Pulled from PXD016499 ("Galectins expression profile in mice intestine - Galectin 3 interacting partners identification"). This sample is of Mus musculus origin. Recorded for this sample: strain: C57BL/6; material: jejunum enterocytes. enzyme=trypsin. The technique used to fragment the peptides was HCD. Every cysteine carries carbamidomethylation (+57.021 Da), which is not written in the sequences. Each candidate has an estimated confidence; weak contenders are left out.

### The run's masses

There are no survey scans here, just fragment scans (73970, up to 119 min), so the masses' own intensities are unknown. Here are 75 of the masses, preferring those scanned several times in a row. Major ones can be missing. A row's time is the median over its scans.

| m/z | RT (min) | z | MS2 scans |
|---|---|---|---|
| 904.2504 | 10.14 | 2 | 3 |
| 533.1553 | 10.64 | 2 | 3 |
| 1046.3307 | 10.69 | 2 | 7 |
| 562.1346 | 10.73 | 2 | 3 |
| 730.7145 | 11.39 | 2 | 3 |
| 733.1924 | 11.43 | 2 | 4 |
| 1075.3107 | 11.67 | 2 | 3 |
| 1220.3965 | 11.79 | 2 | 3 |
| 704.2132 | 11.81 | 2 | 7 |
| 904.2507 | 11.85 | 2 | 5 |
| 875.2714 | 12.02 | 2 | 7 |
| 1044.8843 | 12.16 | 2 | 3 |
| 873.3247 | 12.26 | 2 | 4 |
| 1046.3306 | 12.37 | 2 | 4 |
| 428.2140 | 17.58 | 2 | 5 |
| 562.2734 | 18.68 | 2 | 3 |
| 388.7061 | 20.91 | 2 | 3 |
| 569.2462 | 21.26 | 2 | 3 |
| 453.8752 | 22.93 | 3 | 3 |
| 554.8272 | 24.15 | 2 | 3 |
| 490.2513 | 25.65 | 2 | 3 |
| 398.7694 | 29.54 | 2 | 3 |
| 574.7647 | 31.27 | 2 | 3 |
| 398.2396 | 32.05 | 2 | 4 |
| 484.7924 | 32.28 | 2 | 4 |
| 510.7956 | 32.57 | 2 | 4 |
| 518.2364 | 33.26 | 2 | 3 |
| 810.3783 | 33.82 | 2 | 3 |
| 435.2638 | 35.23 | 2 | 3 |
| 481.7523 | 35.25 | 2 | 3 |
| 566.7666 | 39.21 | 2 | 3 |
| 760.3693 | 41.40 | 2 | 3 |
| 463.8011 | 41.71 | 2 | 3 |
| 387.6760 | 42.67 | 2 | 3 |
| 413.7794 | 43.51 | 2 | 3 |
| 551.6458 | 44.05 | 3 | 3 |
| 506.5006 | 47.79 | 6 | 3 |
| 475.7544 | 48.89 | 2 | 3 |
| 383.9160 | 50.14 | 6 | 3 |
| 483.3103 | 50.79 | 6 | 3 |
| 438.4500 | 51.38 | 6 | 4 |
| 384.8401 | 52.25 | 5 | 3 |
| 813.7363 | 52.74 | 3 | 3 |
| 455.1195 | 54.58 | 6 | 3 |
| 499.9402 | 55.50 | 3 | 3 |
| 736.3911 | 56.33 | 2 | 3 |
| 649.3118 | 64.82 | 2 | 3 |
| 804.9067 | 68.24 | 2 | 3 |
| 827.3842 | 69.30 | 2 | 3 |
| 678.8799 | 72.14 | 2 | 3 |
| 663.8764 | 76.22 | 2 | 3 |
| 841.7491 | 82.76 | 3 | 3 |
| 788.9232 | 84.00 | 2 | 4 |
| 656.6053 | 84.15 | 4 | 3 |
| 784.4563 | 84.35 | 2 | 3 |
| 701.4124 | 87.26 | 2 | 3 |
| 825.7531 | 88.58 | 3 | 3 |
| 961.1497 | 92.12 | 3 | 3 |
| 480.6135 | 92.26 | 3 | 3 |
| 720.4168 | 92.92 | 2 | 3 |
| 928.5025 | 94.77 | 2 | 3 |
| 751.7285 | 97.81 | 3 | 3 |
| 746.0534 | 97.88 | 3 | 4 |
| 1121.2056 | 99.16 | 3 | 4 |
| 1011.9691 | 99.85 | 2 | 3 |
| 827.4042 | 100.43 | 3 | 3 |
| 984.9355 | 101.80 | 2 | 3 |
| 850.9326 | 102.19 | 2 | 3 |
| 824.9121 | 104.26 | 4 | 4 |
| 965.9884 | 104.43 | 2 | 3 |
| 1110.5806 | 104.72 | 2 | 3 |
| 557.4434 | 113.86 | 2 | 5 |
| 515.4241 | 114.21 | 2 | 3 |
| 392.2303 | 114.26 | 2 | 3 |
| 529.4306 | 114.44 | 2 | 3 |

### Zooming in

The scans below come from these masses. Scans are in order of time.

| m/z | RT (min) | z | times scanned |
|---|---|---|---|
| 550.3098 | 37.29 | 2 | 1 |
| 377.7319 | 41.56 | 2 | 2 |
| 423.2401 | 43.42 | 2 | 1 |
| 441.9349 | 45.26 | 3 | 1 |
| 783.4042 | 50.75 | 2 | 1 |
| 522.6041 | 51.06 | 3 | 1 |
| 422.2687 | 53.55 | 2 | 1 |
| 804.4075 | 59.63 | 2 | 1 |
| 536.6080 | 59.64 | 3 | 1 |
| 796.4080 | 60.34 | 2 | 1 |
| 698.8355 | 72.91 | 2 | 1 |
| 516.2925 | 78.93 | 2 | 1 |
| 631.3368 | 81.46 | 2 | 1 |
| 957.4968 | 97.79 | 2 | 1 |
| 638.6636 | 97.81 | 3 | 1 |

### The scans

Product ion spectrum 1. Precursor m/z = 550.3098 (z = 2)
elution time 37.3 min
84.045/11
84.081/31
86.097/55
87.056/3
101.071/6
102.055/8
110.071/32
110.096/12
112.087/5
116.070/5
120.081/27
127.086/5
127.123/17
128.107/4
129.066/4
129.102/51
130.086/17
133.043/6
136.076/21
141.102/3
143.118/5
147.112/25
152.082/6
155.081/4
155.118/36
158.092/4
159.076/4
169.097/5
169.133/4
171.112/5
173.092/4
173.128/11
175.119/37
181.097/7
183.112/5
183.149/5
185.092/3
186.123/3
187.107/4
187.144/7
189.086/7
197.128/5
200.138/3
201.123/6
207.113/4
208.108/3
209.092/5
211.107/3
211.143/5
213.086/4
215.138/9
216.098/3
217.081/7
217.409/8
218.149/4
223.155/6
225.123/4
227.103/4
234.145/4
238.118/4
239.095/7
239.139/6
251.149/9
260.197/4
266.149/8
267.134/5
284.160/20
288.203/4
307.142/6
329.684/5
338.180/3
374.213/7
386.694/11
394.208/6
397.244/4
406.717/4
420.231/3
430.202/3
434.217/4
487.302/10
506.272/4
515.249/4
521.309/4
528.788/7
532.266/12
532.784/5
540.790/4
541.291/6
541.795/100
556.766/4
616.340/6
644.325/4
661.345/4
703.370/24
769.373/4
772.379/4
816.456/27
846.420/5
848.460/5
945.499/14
Interpretation: (+26.02)-KELSEIAQR
Probability: 90%
Assigned peaks:
imm(E-H2O)	84.05
imm(K-NH3)	84.08
imm(L/I)	86.10
imm(Q)	101.07
imm(E)	102.06
imm(R-NH3)	112.09
a1	127.12
b1	155.12
y1-NH3	158.09
y1	175.12
b2-H2O	266.15
b2-NH3	267.13
b2	284.16
y3	374.21
b3	397.24
y4	487.30
parent-NH3 2+	541.80
y5	616.34
y6	703.37
y7	816.46
y8	945.50

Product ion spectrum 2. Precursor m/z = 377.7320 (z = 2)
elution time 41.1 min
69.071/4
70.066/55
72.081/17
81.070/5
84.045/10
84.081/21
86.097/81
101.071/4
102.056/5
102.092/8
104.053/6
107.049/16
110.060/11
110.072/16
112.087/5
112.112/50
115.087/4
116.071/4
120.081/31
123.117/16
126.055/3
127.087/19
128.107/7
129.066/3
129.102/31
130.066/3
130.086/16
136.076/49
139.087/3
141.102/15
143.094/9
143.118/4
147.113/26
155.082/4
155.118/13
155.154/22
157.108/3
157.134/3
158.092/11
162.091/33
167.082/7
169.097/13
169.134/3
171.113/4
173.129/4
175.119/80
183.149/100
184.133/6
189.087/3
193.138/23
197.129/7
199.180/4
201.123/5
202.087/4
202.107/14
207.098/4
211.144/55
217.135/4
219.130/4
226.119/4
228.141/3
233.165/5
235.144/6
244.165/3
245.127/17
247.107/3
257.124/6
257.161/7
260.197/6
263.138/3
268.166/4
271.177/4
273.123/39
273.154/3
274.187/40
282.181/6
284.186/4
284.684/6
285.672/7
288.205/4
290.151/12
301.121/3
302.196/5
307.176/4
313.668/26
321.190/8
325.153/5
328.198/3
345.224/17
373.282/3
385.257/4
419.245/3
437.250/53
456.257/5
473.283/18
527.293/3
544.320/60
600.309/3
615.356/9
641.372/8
Interpretation: (+26.02)-IAAQGIR
Probability: 80%
Assigned peaks:
imm(Q-NH3)	84.05
imm(L/I)	86.10
imm(Q)	101.07
imm(R-NH3)	112.09
a1	112.11
y1-H2O	157.11
y1-NH3	158.09
y1	175.12
a2	183.15
b2	211.14
int(AQG)	257.12
y2-NH3	271.18
b3	282.18
y2	288.21
y3-NH3	328.20
y3	345.22
y4-NH3	456.26
y4	473.28
y5-NH3	527.29
y5	544.32
y6	615.36

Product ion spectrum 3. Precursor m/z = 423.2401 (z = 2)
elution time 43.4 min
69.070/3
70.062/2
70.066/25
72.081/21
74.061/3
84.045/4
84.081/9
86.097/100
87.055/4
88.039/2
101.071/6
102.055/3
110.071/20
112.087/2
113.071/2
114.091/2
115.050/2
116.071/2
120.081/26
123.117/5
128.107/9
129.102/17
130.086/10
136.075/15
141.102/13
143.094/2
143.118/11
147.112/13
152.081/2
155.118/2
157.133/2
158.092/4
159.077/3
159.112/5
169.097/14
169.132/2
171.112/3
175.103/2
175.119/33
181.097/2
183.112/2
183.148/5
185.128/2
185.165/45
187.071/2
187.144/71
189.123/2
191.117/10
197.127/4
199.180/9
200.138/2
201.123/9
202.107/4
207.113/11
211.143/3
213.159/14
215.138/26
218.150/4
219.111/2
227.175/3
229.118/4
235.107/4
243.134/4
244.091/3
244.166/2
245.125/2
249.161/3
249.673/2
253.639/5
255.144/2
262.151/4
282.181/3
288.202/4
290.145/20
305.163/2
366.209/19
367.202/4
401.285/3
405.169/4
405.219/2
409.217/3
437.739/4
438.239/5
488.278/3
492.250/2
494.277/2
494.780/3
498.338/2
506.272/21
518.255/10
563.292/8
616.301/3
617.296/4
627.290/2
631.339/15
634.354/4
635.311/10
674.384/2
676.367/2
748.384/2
Interpretation: TLIIDDR
Probability: 95%
Assigned peaks:
a1	74.06
imm(L/I)	86.10
imm(D)	88.04
imm(R-NH3)	112.09
y1-NH3	158.09
y1	175.12
a2	187.14
b2-H2O	197.13
b2	215.14
y2	290.15
y3	405.17
y4	518.26
y5	631.34

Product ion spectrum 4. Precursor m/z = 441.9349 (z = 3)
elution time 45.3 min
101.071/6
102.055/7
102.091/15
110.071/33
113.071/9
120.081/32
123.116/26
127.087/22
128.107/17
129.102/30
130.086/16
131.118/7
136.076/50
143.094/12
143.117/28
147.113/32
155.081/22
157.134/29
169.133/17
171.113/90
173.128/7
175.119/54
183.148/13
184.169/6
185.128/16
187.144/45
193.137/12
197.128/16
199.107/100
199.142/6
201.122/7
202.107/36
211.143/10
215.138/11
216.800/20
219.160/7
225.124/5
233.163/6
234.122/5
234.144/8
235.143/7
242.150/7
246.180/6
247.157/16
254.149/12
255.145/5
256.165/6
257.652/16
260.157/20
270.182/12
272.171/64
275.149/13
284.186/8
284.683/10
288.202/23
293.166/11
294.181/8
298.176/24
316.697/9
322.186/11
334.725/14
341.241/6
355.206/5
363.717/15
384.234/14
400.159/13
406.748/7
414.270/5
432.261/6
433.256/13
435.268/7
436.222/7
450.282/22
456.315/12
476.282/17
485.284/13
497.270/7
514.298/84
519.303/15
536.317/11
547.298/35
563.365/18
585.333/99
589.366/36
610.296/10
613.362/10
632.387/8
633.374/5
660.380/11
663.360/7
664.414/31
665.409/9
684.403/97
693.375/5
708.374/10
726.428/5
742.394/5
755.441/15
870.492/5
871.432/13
Interpretation: IRNYLTIFRK
Probability: 99%
Assigned peaks:
imm(F)	120.08
b2-NH3 2+	127.09
y1-H2O	129.10
y1-NH3	130.09
imm(Y)	136.08
y1	147.11
b3	384.23
y3-NH3	433.26
y3	450.28
a4	519.30
b4	547.30
y4	563.37
a5	632.39
b5	660.38
y5	664.41

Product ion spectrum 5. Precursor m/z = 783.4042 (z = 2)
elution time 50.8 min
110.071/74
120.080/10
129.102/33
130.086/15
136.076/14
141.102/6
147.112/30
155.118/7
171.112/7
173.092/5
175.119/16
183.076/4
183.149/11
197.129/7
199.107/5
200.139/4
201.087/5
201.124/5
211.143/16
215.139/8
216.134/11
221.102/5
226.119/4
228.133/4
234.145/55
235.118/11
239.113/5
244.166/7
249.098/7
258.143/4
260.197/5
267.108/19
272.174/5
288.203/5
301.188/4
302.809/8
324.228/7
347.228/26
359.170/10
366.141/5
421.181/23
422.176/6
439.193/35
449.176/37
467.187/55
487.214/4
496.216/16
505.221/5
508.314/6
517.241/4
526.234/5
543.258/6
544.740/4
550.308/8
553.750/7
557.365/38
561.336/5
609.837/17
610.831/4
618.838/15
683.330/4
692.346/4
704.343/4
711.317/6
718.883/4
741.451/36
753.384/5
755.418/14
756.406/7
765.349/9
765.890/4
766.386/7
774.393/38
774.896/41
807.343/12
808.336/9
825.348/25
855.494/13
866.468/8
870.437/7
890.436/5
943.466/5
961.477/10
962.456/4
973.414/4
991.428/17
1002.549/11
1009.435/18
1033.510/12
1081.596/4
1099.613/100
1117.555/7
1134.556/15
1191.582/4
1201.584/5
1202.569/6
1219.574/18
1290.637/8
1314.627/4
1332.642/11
Interpretation: EAEHPFNPSPLLSK
Probability: 99%
Assigned peaks:
imm(H)	110.07
imm(F)	120.08
y1-H2O	129.10
y1-NH3	130.09
y1	147.11
a2	173.09
b2-H2O	183.08
int(PL-CO)	183.15
b2	201.09
int(LS)	201.12
int(PL)	211.14
y2-H2O	216.13
y2	234.15
int(HP)	235.12
int(EH-CO)	239.11
int(EH-H2O)	249.10
int(EH)	267.11
int(PLL)	324.23
y3	347.23
int(PFN)	359.17
a4	439.19
b4-H2O	449.18
b4	467.19
b9-H2O 2+	496.22
b9 2+	505.22
int(PSPLL)	508.31
int(PFNPS)	543.26
b10-H2O 2+	544.74
y10 2+	550.31
b10 2+	553.75
y5	557.37
y11-H2O 2+	609.84
y11 2+	618.84
b6	711.32
y13 2+	718.88
y7	741.45
parent-H2O 2+	774.39
parent-NH3 2+	774.90
b7-H2O	807.34
b7	825.35
y8	855.49
b9-H2O	991.43
y9	1002.55
b9	1009.44
y10-H2O	1081.60
y10	1099.61
a11	1191.58
b11	1219.57
b12	1332.64

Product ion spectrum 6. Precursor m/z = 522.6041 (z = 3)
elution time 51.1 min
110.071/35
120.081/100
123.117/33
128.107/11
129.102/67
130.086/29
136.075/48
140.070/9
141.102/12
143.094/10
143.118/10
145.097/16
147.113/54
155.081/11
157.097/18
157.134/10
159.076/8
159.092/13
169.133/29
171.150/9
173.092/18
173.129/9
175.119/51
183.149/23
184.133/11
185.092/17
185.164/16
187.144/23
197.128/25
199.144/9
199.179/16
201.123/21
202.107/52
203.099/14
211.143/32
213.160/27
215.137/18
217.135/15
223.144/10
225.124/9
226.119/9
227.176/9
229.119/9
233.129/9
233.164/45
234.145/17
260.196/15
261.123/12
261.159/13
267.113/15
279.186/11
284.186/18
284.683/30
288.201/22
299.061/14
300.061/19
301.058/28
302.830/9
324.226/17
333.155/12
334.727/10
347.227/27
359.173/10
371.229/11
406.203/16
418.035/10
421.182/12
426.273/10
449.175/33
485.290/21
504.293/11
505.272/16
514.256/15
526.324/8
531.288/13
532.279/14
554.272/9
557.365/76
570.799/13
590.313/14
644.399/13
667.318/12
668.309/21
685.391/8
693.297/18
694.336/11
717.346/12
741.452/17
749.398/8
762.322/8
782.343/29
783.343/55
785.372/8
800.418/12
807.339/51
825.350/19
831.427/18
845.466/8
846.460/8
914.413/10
Same neutral mass as scan 5, in a different charge state and at about the same time. Recurring here: that scan's b7, y1, y2, y3, y5 and y7.
Interpretation: EAEHPFNPSPLLSK
Probability: 90%
Assigned peaks:
imm(H)	110.07
imm(F)	120.08
y1-H2O	129.10
y1-NH3	130.09
y1	147.11
a2	173.09
y2	234.15
y5 2+	279.19
int(PLL)	324.23
y3	347.23
int(PFN)	359.17
y7 2+	371.23
b4-H2O	449.18
y5	557.37
y6	644.40
b6-H2O	693.30
y7	741.45
b7-H2O	807.34
b7	825.35

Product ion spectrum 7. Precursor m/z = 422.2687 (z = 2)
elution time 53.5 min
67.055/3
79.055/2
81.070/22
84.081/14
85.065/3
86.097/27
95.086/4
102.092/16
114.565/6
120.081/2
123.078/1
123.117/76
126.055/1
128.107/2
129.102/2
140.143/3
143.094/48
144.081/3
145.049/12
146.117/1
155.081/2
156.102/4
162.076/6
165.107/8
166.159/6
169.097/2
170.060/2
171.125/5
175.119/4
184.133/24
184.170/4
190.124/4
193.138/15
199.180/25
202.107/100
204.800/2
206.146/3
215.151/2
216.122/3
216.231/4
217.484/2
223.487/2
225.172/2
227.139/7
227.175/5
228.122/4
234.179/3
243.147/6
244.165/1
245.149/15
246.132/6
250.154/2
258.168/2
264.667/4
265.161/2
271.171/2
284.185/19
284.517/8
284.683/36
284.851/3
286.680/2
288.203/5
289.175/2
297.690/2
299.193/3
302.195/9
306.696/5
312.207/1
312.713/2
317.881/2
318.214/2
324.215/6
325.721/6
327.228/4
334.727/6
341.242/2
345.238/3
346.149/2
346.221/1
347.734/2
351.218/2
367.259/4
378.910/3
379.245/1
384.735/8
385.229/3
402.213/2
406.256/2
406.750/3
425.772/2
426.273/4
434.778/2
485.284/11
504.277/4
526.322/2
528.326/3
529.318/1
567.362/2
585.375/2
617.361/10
Interpretation: no confident match

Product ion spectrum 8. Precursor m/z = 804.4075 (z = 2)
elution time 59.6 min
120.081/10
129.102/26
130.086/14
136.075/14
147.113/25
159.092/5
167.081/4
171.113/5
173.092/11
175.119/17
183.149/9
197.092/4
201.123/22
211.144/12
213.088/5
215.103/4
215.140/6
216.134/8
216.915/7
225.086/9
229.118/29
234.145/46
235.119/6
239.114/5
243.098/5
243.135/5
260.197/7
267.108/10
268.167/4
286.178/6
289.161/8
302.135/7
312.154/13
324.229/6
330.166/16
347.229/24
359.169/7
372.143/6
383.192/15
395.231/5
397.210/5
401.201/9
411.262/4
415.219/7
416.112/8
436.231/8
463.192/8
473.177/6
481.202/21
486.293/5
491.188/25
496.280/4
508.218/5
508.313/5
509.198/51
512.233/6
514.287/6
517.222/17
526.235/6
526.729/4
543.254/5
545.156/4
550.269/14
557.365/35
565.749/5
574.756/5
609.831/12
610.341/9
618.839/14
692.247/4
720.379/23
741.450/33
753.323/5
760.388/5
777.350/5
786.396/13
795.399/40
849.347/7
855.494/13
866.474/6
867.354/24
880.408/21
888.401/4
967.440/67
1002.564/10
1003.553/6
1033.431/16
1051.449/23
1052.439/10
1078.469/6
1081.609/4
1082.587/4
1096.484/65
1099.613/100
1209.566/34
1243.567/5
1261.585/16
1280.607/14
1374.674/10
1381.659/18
Against scan 5, this peptide measures about 42.01 Da heavier. The peaks in common include scan 5's y2, y3, y5, y7, y8, y9, y10 and y11 2+. Shifted by that mass: scan 5's b2 to 243.10, b4 to 509.20, b6 to 753.32, b7 to 867.35, b9 to 1051.45.
Interpretation: (+42.01)-EAEHPFNPSPLLSK
Probability: 55%
Assigned peaks:
imm(F)	120.08
y1-H2O	129.10
y1-NH3	130.09
y1	147.11
int(PL-CO)	183.15
int(LS)	201.12
int(PL)	211.14
a2	215.10
y2-H2O	216.13
b2-H2O	225.09
y2	234.15
int(HP)	235.12
int(EH-CO)	239.11
b2	243.10
int(EH)	267.11
int(PLL)	324.23
y3	347.23
int(PFN)	359.17
b3	372.14
int(PSPL)	395.23
int(SPLL)	411.26
a4	481.20
b4-H2O	491.19
int(PSPLL)	508.31
b4	509.20
b9-H2O 2+	517.22
b9 2+	526.24
int(PFNPS)	543.25
y5	557.37
b10-H2O 2+	565.75
b10 2+	574.76
y11-H2O 2+	609.83
y11 2+	618.84
y7	741.45
b6	753.32
parent-H2O 2+	795.40
b7-H2O	849.35
y8	855.49
b7	867.35
y9	1002.56
b9-H2O	1033.43
b9	1051.45
y10-H2O	1081.61
y10-NH3	1082.59
y10	1099.61
b11-H2O	1243.57
b11	1261.59
b12	1374.67

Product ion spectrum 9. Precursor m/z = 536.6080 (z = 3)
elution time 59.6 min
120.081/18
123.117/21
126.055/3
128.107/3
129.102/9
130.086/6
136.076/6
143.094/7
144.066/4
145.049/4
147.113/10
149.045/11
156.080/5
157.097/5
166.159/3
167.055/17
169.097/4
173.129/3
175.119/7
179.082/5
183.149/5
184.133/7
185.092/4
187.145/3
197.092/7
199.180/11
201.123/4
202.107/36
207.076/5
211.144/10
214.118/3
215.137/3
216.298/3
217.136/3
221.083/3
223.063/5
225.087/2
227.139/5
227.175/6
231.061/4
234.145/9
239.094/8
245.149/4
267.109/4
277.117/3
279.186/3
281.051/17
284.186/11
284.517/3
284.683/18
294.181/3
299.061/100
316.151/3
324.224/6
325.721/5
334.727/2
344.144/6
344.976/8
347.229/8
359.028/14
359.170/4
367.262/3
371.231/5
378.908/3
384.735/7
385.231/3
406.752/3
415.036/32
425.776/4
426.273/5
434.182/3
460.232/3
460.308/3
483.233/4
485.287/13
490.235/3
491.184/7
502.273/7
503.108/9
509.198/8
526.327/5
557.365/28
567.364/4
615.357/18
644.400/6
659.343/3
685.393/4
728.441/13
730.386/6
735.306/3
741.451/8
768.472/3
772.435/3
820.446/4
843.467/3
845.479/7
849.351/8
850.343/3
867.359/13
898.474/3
Compared with scan 5, the neutral mass is about 42.01 Da heavier. Shared peaks include that scan's y1, y2, y3, y5 and y7. Shifted by that mass: scan 5's b4 to 509.20, b7 to 867.36.
Interpretation: (+42.01)-EAEHPFNPSPLLSK
Probability: 80%
Assigned peaks:
imm(F)	120.08
y1-H2O	129.10
y1-NH3	130.09
a1	144.07
y1	147.11
b2-H2O	225.09
y2	234.15
y5 2+	279.19
a3	344.14
y3	347.23
int(PFN)	359.17
y7 2+	371.23
b7 2+	434.18
y4	460.31
b4-H2O	491.18
b4	509.20
y5	557.37
y6	644.40
b6-H2O	735.31
y7	741.45
b7-H2O	849.35
b7-NH3	850.34
b7	867.36

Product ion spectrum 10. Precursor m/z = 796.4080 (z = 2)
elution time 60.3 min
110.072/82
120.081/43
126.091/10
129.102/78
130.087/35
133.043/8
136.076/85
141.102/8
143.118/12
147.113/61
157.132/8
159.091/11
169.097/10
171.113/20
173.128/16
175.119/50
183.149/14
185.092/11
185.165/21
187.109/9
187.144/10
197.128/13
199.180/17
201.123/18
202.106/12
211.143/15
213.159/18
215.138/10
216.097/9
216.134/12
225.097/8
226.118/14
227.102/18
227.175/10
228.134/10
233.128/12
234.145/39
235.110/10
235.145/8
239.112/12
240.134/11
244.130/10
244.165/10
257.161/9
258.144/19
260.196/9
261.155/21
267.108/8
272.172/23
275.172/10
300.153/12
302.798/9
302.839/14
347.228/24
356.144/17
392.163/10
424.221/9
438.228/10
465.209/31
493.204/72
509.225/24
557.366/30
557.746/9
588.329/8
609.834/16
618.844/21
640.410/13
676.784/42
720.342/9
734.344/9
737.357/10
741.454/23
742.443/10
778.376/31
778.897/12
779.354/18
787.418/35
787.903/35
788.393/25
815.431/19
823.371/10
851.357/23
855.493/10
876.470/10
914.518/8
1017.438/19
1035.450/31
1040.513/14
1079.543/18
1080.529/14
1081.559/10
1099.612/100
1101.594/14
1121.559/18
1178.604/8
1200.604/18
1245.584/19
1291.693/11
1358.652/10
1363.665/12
Relative to scan 5, the neutral mass is about 26.01 Da heavier. Recurring here: that scan's y1, y2, y3, y5, y7, y8, y10 and y11 2+. Moved by the same mass: that scan's b2 to 227.10, b4 to 493.20, b7 to 851.36, b9 to 1035.45, b11 to 1245.58.
Interpretation: (+26.02)-EAEHPFNPSPLLSK
Probability: 85%
Assigned peaks:
imm(H)	110.07
imm(F)	120.08
y1-H2O	129.10
y1-NH3	130.09
y1	147.11
int(LS-CO)	173.13
int(PL-CO)	183.15
int(PS)	185.09
int(LL-CO)	199.18
int(LS)	201.12
int(PL)	211.14
y2-H2O	216.13
b2	227.10
int(LL)	227.18
y2	234.15
int(EH-CO)	239.11
int(EH)	267.11
y3	347.23
b3	356.14
a4	465.21
b4	493.20
b9-H2O 2+	509.23
y5	557.37
b10-H2O 2+	557.75
y11-H2O 2+	609.83
y11 2+	618.84
y7	741.45
parent-NH3 2+	787.90
a7	823.37
b7	851.36
y8	855.49
b9-H2O	1017.44
b9	1035.45
y10	1099.61
b11	1245.58
b12	1358.65

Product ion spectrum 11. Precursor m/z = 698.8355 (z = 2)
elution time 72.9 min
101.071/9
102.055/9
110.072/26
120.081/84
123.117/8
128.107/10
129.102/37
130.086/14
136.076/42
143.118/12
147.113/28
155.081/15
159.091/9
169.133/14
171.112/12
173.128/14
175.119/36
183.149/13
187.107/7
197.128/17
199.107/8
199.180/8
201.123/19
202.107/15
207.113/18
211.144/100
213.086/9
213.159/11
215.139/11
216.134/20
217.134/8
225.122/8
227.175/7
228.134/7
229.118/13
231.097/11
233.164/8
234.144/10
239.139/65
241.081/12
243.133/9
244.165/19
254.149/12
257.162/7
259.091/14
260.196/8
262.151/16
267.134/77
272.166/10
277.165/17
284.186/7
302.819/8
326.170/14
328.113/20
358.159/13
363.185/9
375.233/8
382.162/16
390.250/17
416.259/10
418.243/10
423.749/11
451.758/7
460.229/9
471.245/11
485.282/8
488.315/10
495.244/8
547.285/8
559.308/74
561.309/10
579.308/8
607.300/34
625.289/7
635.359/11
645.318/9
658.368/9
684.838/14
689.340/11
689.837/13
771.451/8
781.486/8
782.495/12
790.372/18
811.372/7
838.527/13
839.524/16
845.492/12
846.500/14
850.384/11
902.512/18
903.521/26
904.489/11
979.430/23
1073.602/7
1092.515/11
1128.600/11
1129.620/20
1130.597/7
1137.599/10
Interpretation: (+27.99)-YLLEQDFPGMR
Probability: 50%
Assigned peaks:
imm(Q)	101.07
imm(E)	102.06
imm(F)	120.08
imm(Y)	136.08
y1	175.12
y3	363.19
y4	460.23
b4	547.29
y5	607.30
parent-H2O 2+	689.84
b6	790.37
y7	850.38
y8	979.43
y9	1092.52

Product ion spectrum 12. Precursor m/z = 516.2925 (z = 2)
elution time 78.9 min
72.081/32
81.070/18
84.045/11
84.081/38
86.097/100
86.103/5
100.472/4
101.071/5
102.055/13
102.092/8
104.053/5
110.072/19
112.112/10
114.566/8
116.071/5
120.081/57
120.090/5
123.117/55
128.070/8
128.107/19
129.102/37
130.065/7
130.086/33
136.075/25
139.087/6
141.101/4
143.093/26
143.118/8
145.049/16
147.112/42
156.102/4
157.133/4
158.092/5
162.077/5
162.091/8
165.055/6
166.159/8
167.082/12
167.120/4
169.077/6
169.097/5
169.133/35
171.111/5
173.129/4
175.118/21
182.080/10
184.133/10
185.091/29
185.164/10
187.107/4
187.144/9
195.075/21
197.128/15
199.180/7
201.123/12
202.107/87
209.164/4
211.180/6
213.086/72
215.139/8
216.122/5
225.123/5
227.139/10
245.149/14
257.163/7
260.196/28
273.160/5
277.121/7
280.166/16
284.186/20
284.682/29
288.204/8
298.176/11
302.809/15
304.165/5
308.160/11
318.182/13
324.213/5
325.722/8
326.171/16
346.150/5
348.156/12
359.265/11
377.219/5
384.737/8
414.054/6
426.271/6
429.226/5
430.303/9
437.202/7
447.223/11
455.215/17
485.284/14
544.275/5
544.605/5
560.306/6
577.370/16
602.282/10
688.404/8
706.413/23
Interpretation: (+26.02)-EGLEFAVIK
Probability: 80%
Assigned peaks:
imm(V)	72.08
imm(E-H2O)	84.05
imm(K-NH3)	84.08
imm(L/I)	86.10
imm(E)	102.06
imm(F)	120.08
a1	128.07
y1-H2O	129.10
y1-NH3	130.09
y1	147.11
a2	185.09
b2-H2O	195.08
b2	213.09
y2	260.20
a3	298.18
b3-H2O	308.16
int(FAV)	318.18
b3	326.17
int(EFA)	348.16
y3	359.27
y4	430.30
b4-H2O	437.20
int(GLEF)	447.22
b4	455.22
y5	577.37
b5	602.28
y6-H2O	688.40
y6	706.41

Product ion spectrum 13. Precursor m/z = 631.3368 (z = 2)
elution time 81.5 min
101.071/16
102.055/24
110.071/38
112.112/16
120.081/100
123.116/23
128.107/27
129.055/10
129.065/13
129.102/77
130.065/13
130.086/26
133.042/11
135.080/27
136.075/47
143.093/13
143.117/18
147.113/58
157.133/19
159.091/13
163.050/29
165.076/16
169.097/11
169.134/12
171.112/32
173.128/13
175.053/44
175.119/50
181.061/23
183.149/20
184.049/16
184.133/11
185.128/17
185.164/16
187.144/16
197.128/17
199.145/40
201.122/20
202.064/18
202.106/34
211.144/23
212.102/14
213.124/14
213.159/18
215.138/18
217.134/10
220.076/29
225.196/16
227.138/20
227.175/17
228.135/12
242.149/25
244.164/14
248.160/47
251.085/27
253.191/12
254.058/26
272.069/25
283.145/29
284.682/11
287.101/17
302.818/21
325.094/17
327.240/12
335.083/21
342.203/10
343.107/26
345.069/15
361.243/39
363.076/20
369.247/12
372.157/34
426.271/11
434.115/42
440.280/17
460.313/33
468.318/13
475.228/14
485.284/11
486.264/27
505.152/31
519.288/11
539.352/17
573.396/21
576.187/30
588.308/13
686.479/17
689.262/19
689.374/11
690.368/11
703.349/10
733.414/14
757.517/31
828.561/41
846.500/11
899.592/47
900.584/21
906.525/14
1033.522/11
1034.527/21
Interpretation: (+42.01)-CCAAAIIVLTK
Probability: 90%
Assigned peaks:
y1-H2O	129.10
y1-NH3	130.09
imm(C(cam))	133.04
y1	147.11
a1	175.05
y2	248.16
a2	335.08
b2-H2O	345.07
y3	361.24
b2	363.08
int(AAII)	369.25
b3	434.12
y4	460.31
b4	505.15
y5	573.40
b5	576.19
y6	686.48
y7	757.52
y8	828.56
y9	899.59

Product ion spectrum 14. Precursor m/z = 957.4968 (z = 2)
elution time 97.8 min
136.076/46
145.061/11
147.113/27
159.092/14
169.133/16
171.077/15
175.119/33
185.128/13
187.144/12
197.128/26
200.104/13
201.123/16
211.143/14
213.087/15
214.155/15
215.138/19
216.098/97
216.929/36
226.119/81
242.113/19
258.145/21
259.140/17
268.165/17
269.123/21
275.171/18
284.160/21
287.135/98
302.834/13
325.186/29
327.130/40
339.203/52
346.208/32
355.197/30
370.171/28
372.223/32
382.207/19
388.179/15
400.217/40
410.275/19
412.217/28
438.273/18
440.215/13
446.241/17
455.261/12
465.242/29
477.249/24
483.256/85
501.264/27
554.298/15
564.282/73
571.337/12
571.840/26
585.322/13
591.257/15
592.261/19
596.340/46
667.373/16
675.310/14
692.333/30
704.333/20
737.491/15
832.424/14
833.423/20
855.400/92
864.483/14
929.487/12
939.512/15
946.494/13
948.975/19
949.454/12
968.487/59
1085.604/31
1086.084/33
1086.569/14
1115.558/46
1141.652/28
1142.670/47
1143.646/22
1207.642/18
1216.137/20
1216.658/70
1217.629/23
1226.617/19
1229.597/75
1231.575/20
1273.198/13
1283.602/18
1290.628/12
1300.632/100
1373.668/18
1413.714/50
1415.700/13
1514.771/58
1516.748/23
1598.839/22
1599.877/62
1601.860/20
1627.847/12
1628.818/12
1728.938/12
Interpretation: SGAALTLANFIYQSMAQK
Probability: 99%
Assigned peaks:
imm(Y)	136.08
b2	145.06
y1	147.11
int(AL)	185.13
int(LT-CO)	187.14
int(LT-H2O)	197.13
int(AQ)	200.10
int(LT)	215.14
b3	216.10
y2-NH3	258.15
a4	259.14
b4-H2O	269.12
y2	275.17
b4	287.14
y3	346.21
a5	372.22
b5-H2O	382.21
b5	400.22
int(LANF)	446.24
y4	477.25
b6-H2O	483.26
b6	501.26
y5	564.28
b7-H2O	596.34
b8-H2O	667.37
y6-NH3	675.31
y6	692.33
y7	855.40
b10	946.49
parent-NH3 2+	948.98
y8	968.49
y9	1115.56
y10	1229.60
y11-NH3	1283.60
y11	1300.63
y12	1413.71
y13	1514.77
y14	1627.85

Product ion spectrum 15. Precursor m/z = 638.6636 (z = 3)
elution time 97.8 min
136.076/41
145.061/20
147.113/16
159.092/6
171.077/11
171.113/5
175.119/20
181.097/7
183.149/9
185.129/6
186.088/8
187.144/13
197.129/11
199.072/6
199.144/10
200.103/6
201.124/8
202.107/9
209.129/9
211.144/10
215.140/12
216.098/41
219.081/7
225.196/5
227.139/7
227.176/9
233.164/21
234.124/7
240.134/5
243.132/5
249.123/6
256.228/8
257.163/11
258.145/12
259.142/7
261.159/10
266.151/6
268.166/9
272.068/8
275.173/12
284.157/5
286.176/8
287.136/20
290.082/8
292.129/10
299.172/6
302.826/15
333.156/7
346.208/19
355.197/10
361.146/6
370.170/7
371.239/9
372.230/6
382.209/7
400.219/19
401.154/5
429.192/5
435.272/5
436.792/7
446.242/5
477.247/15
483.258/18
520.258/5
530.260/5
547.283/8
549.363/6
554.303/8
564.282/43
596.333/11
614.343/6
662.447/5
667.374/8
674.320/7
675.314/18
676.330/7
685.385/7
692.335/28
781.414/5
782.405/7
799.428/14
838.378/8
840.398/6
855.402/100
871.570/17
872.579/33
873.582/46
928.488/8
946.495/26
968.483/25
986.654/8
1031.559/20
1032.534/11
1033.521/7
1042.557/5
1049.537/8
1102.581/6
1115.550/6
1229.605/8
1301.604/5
Same neutral mass as scan 14, at another charge and at about the same time. Recurring here: that scan's y3, y4, y5, y6, y7, y8, y9 and y10.
Interpretation: SGAALTLANFIYQSMAQK
Probability: 99%
Assigned peaks:
imm(Y)	136.08
b2	145.06
y1	147.11
int(AL)	185.13
int(AN)	186.09
int(LT-CO)	187.14
int(LT-H2O)	197.13
int(AQ)	200.10
int(LT)	215.14
b3	216.10
int(SM)	219.08
int(FI-CO)	233.16
y2-H2O	257.16
y2-NH3	258.15
a4	259.14
int(FI)	261.16
int(ALT-H2O)	268.17
y2	275.17
int(ALT)	286.18
b4	287.14
int(YQ)	292.13
int(LAN)	299.17
int(ANF)	333.16
y3	346.21
b5-H2O	382.21
b5	400.22
int(LANF)	446.24
y4	477.25
b6-H2O	483.26
y5	564.28
b7-H2O	596.33
b7	614.34
b8-H2O	667.37
y6-H2O	674.32
y6-NH3	675.31
b8	685.39
y6	692.34
b9-H2O	781.41
b9-NH3	782.41
b9	799.43
y7-NH3	838.38
y7	855.40
b10-H2O	928.49
b10	946.50
y8	968.48
b11-NH3	1042.56
y9	1115.55
y10	1229.61

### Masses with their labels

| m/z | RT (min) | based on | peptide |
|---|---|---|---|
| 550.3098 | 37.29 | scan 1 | (+26.02)-KELSEIAQR |
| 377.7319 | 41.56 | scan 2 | (+26.02)-IAAQGIR (uncertain) |
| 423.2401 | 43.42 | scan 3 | TLIIDDR |
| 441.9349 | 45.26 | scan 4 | IRNYLTIFRK |
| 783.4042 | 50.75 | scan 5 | EAEHPFNPSPLLSK |
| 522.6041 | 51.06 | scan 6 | EAEHPFNPSPLLSK |
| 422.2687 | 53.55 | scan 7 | unknown |
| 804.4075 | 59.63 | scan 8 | (+42.01)-EAEHPFNPSPLLSK (uncertain) |
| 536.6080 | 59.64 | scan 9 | (+42.01)-EAEHPFNPSPLLSK (uncertain) |
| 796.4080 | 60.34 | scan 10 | (+26.02)-EAEHPFNPSPLLSK |
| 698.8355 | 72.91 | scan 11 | (+27.99)-YLLEQDFPGMR (uncertain) |
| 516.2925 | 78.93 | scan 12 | (+26.02)-EGLEFAVIK (uncertain) |
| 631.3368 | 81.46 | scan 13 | (+42.01)-CCAAAIIVLTK |
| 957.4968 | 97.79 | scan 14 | SGAALTLANFIYQSMAQK |
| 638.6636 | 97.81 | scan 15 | SGAALTLANFIYQSMAQK |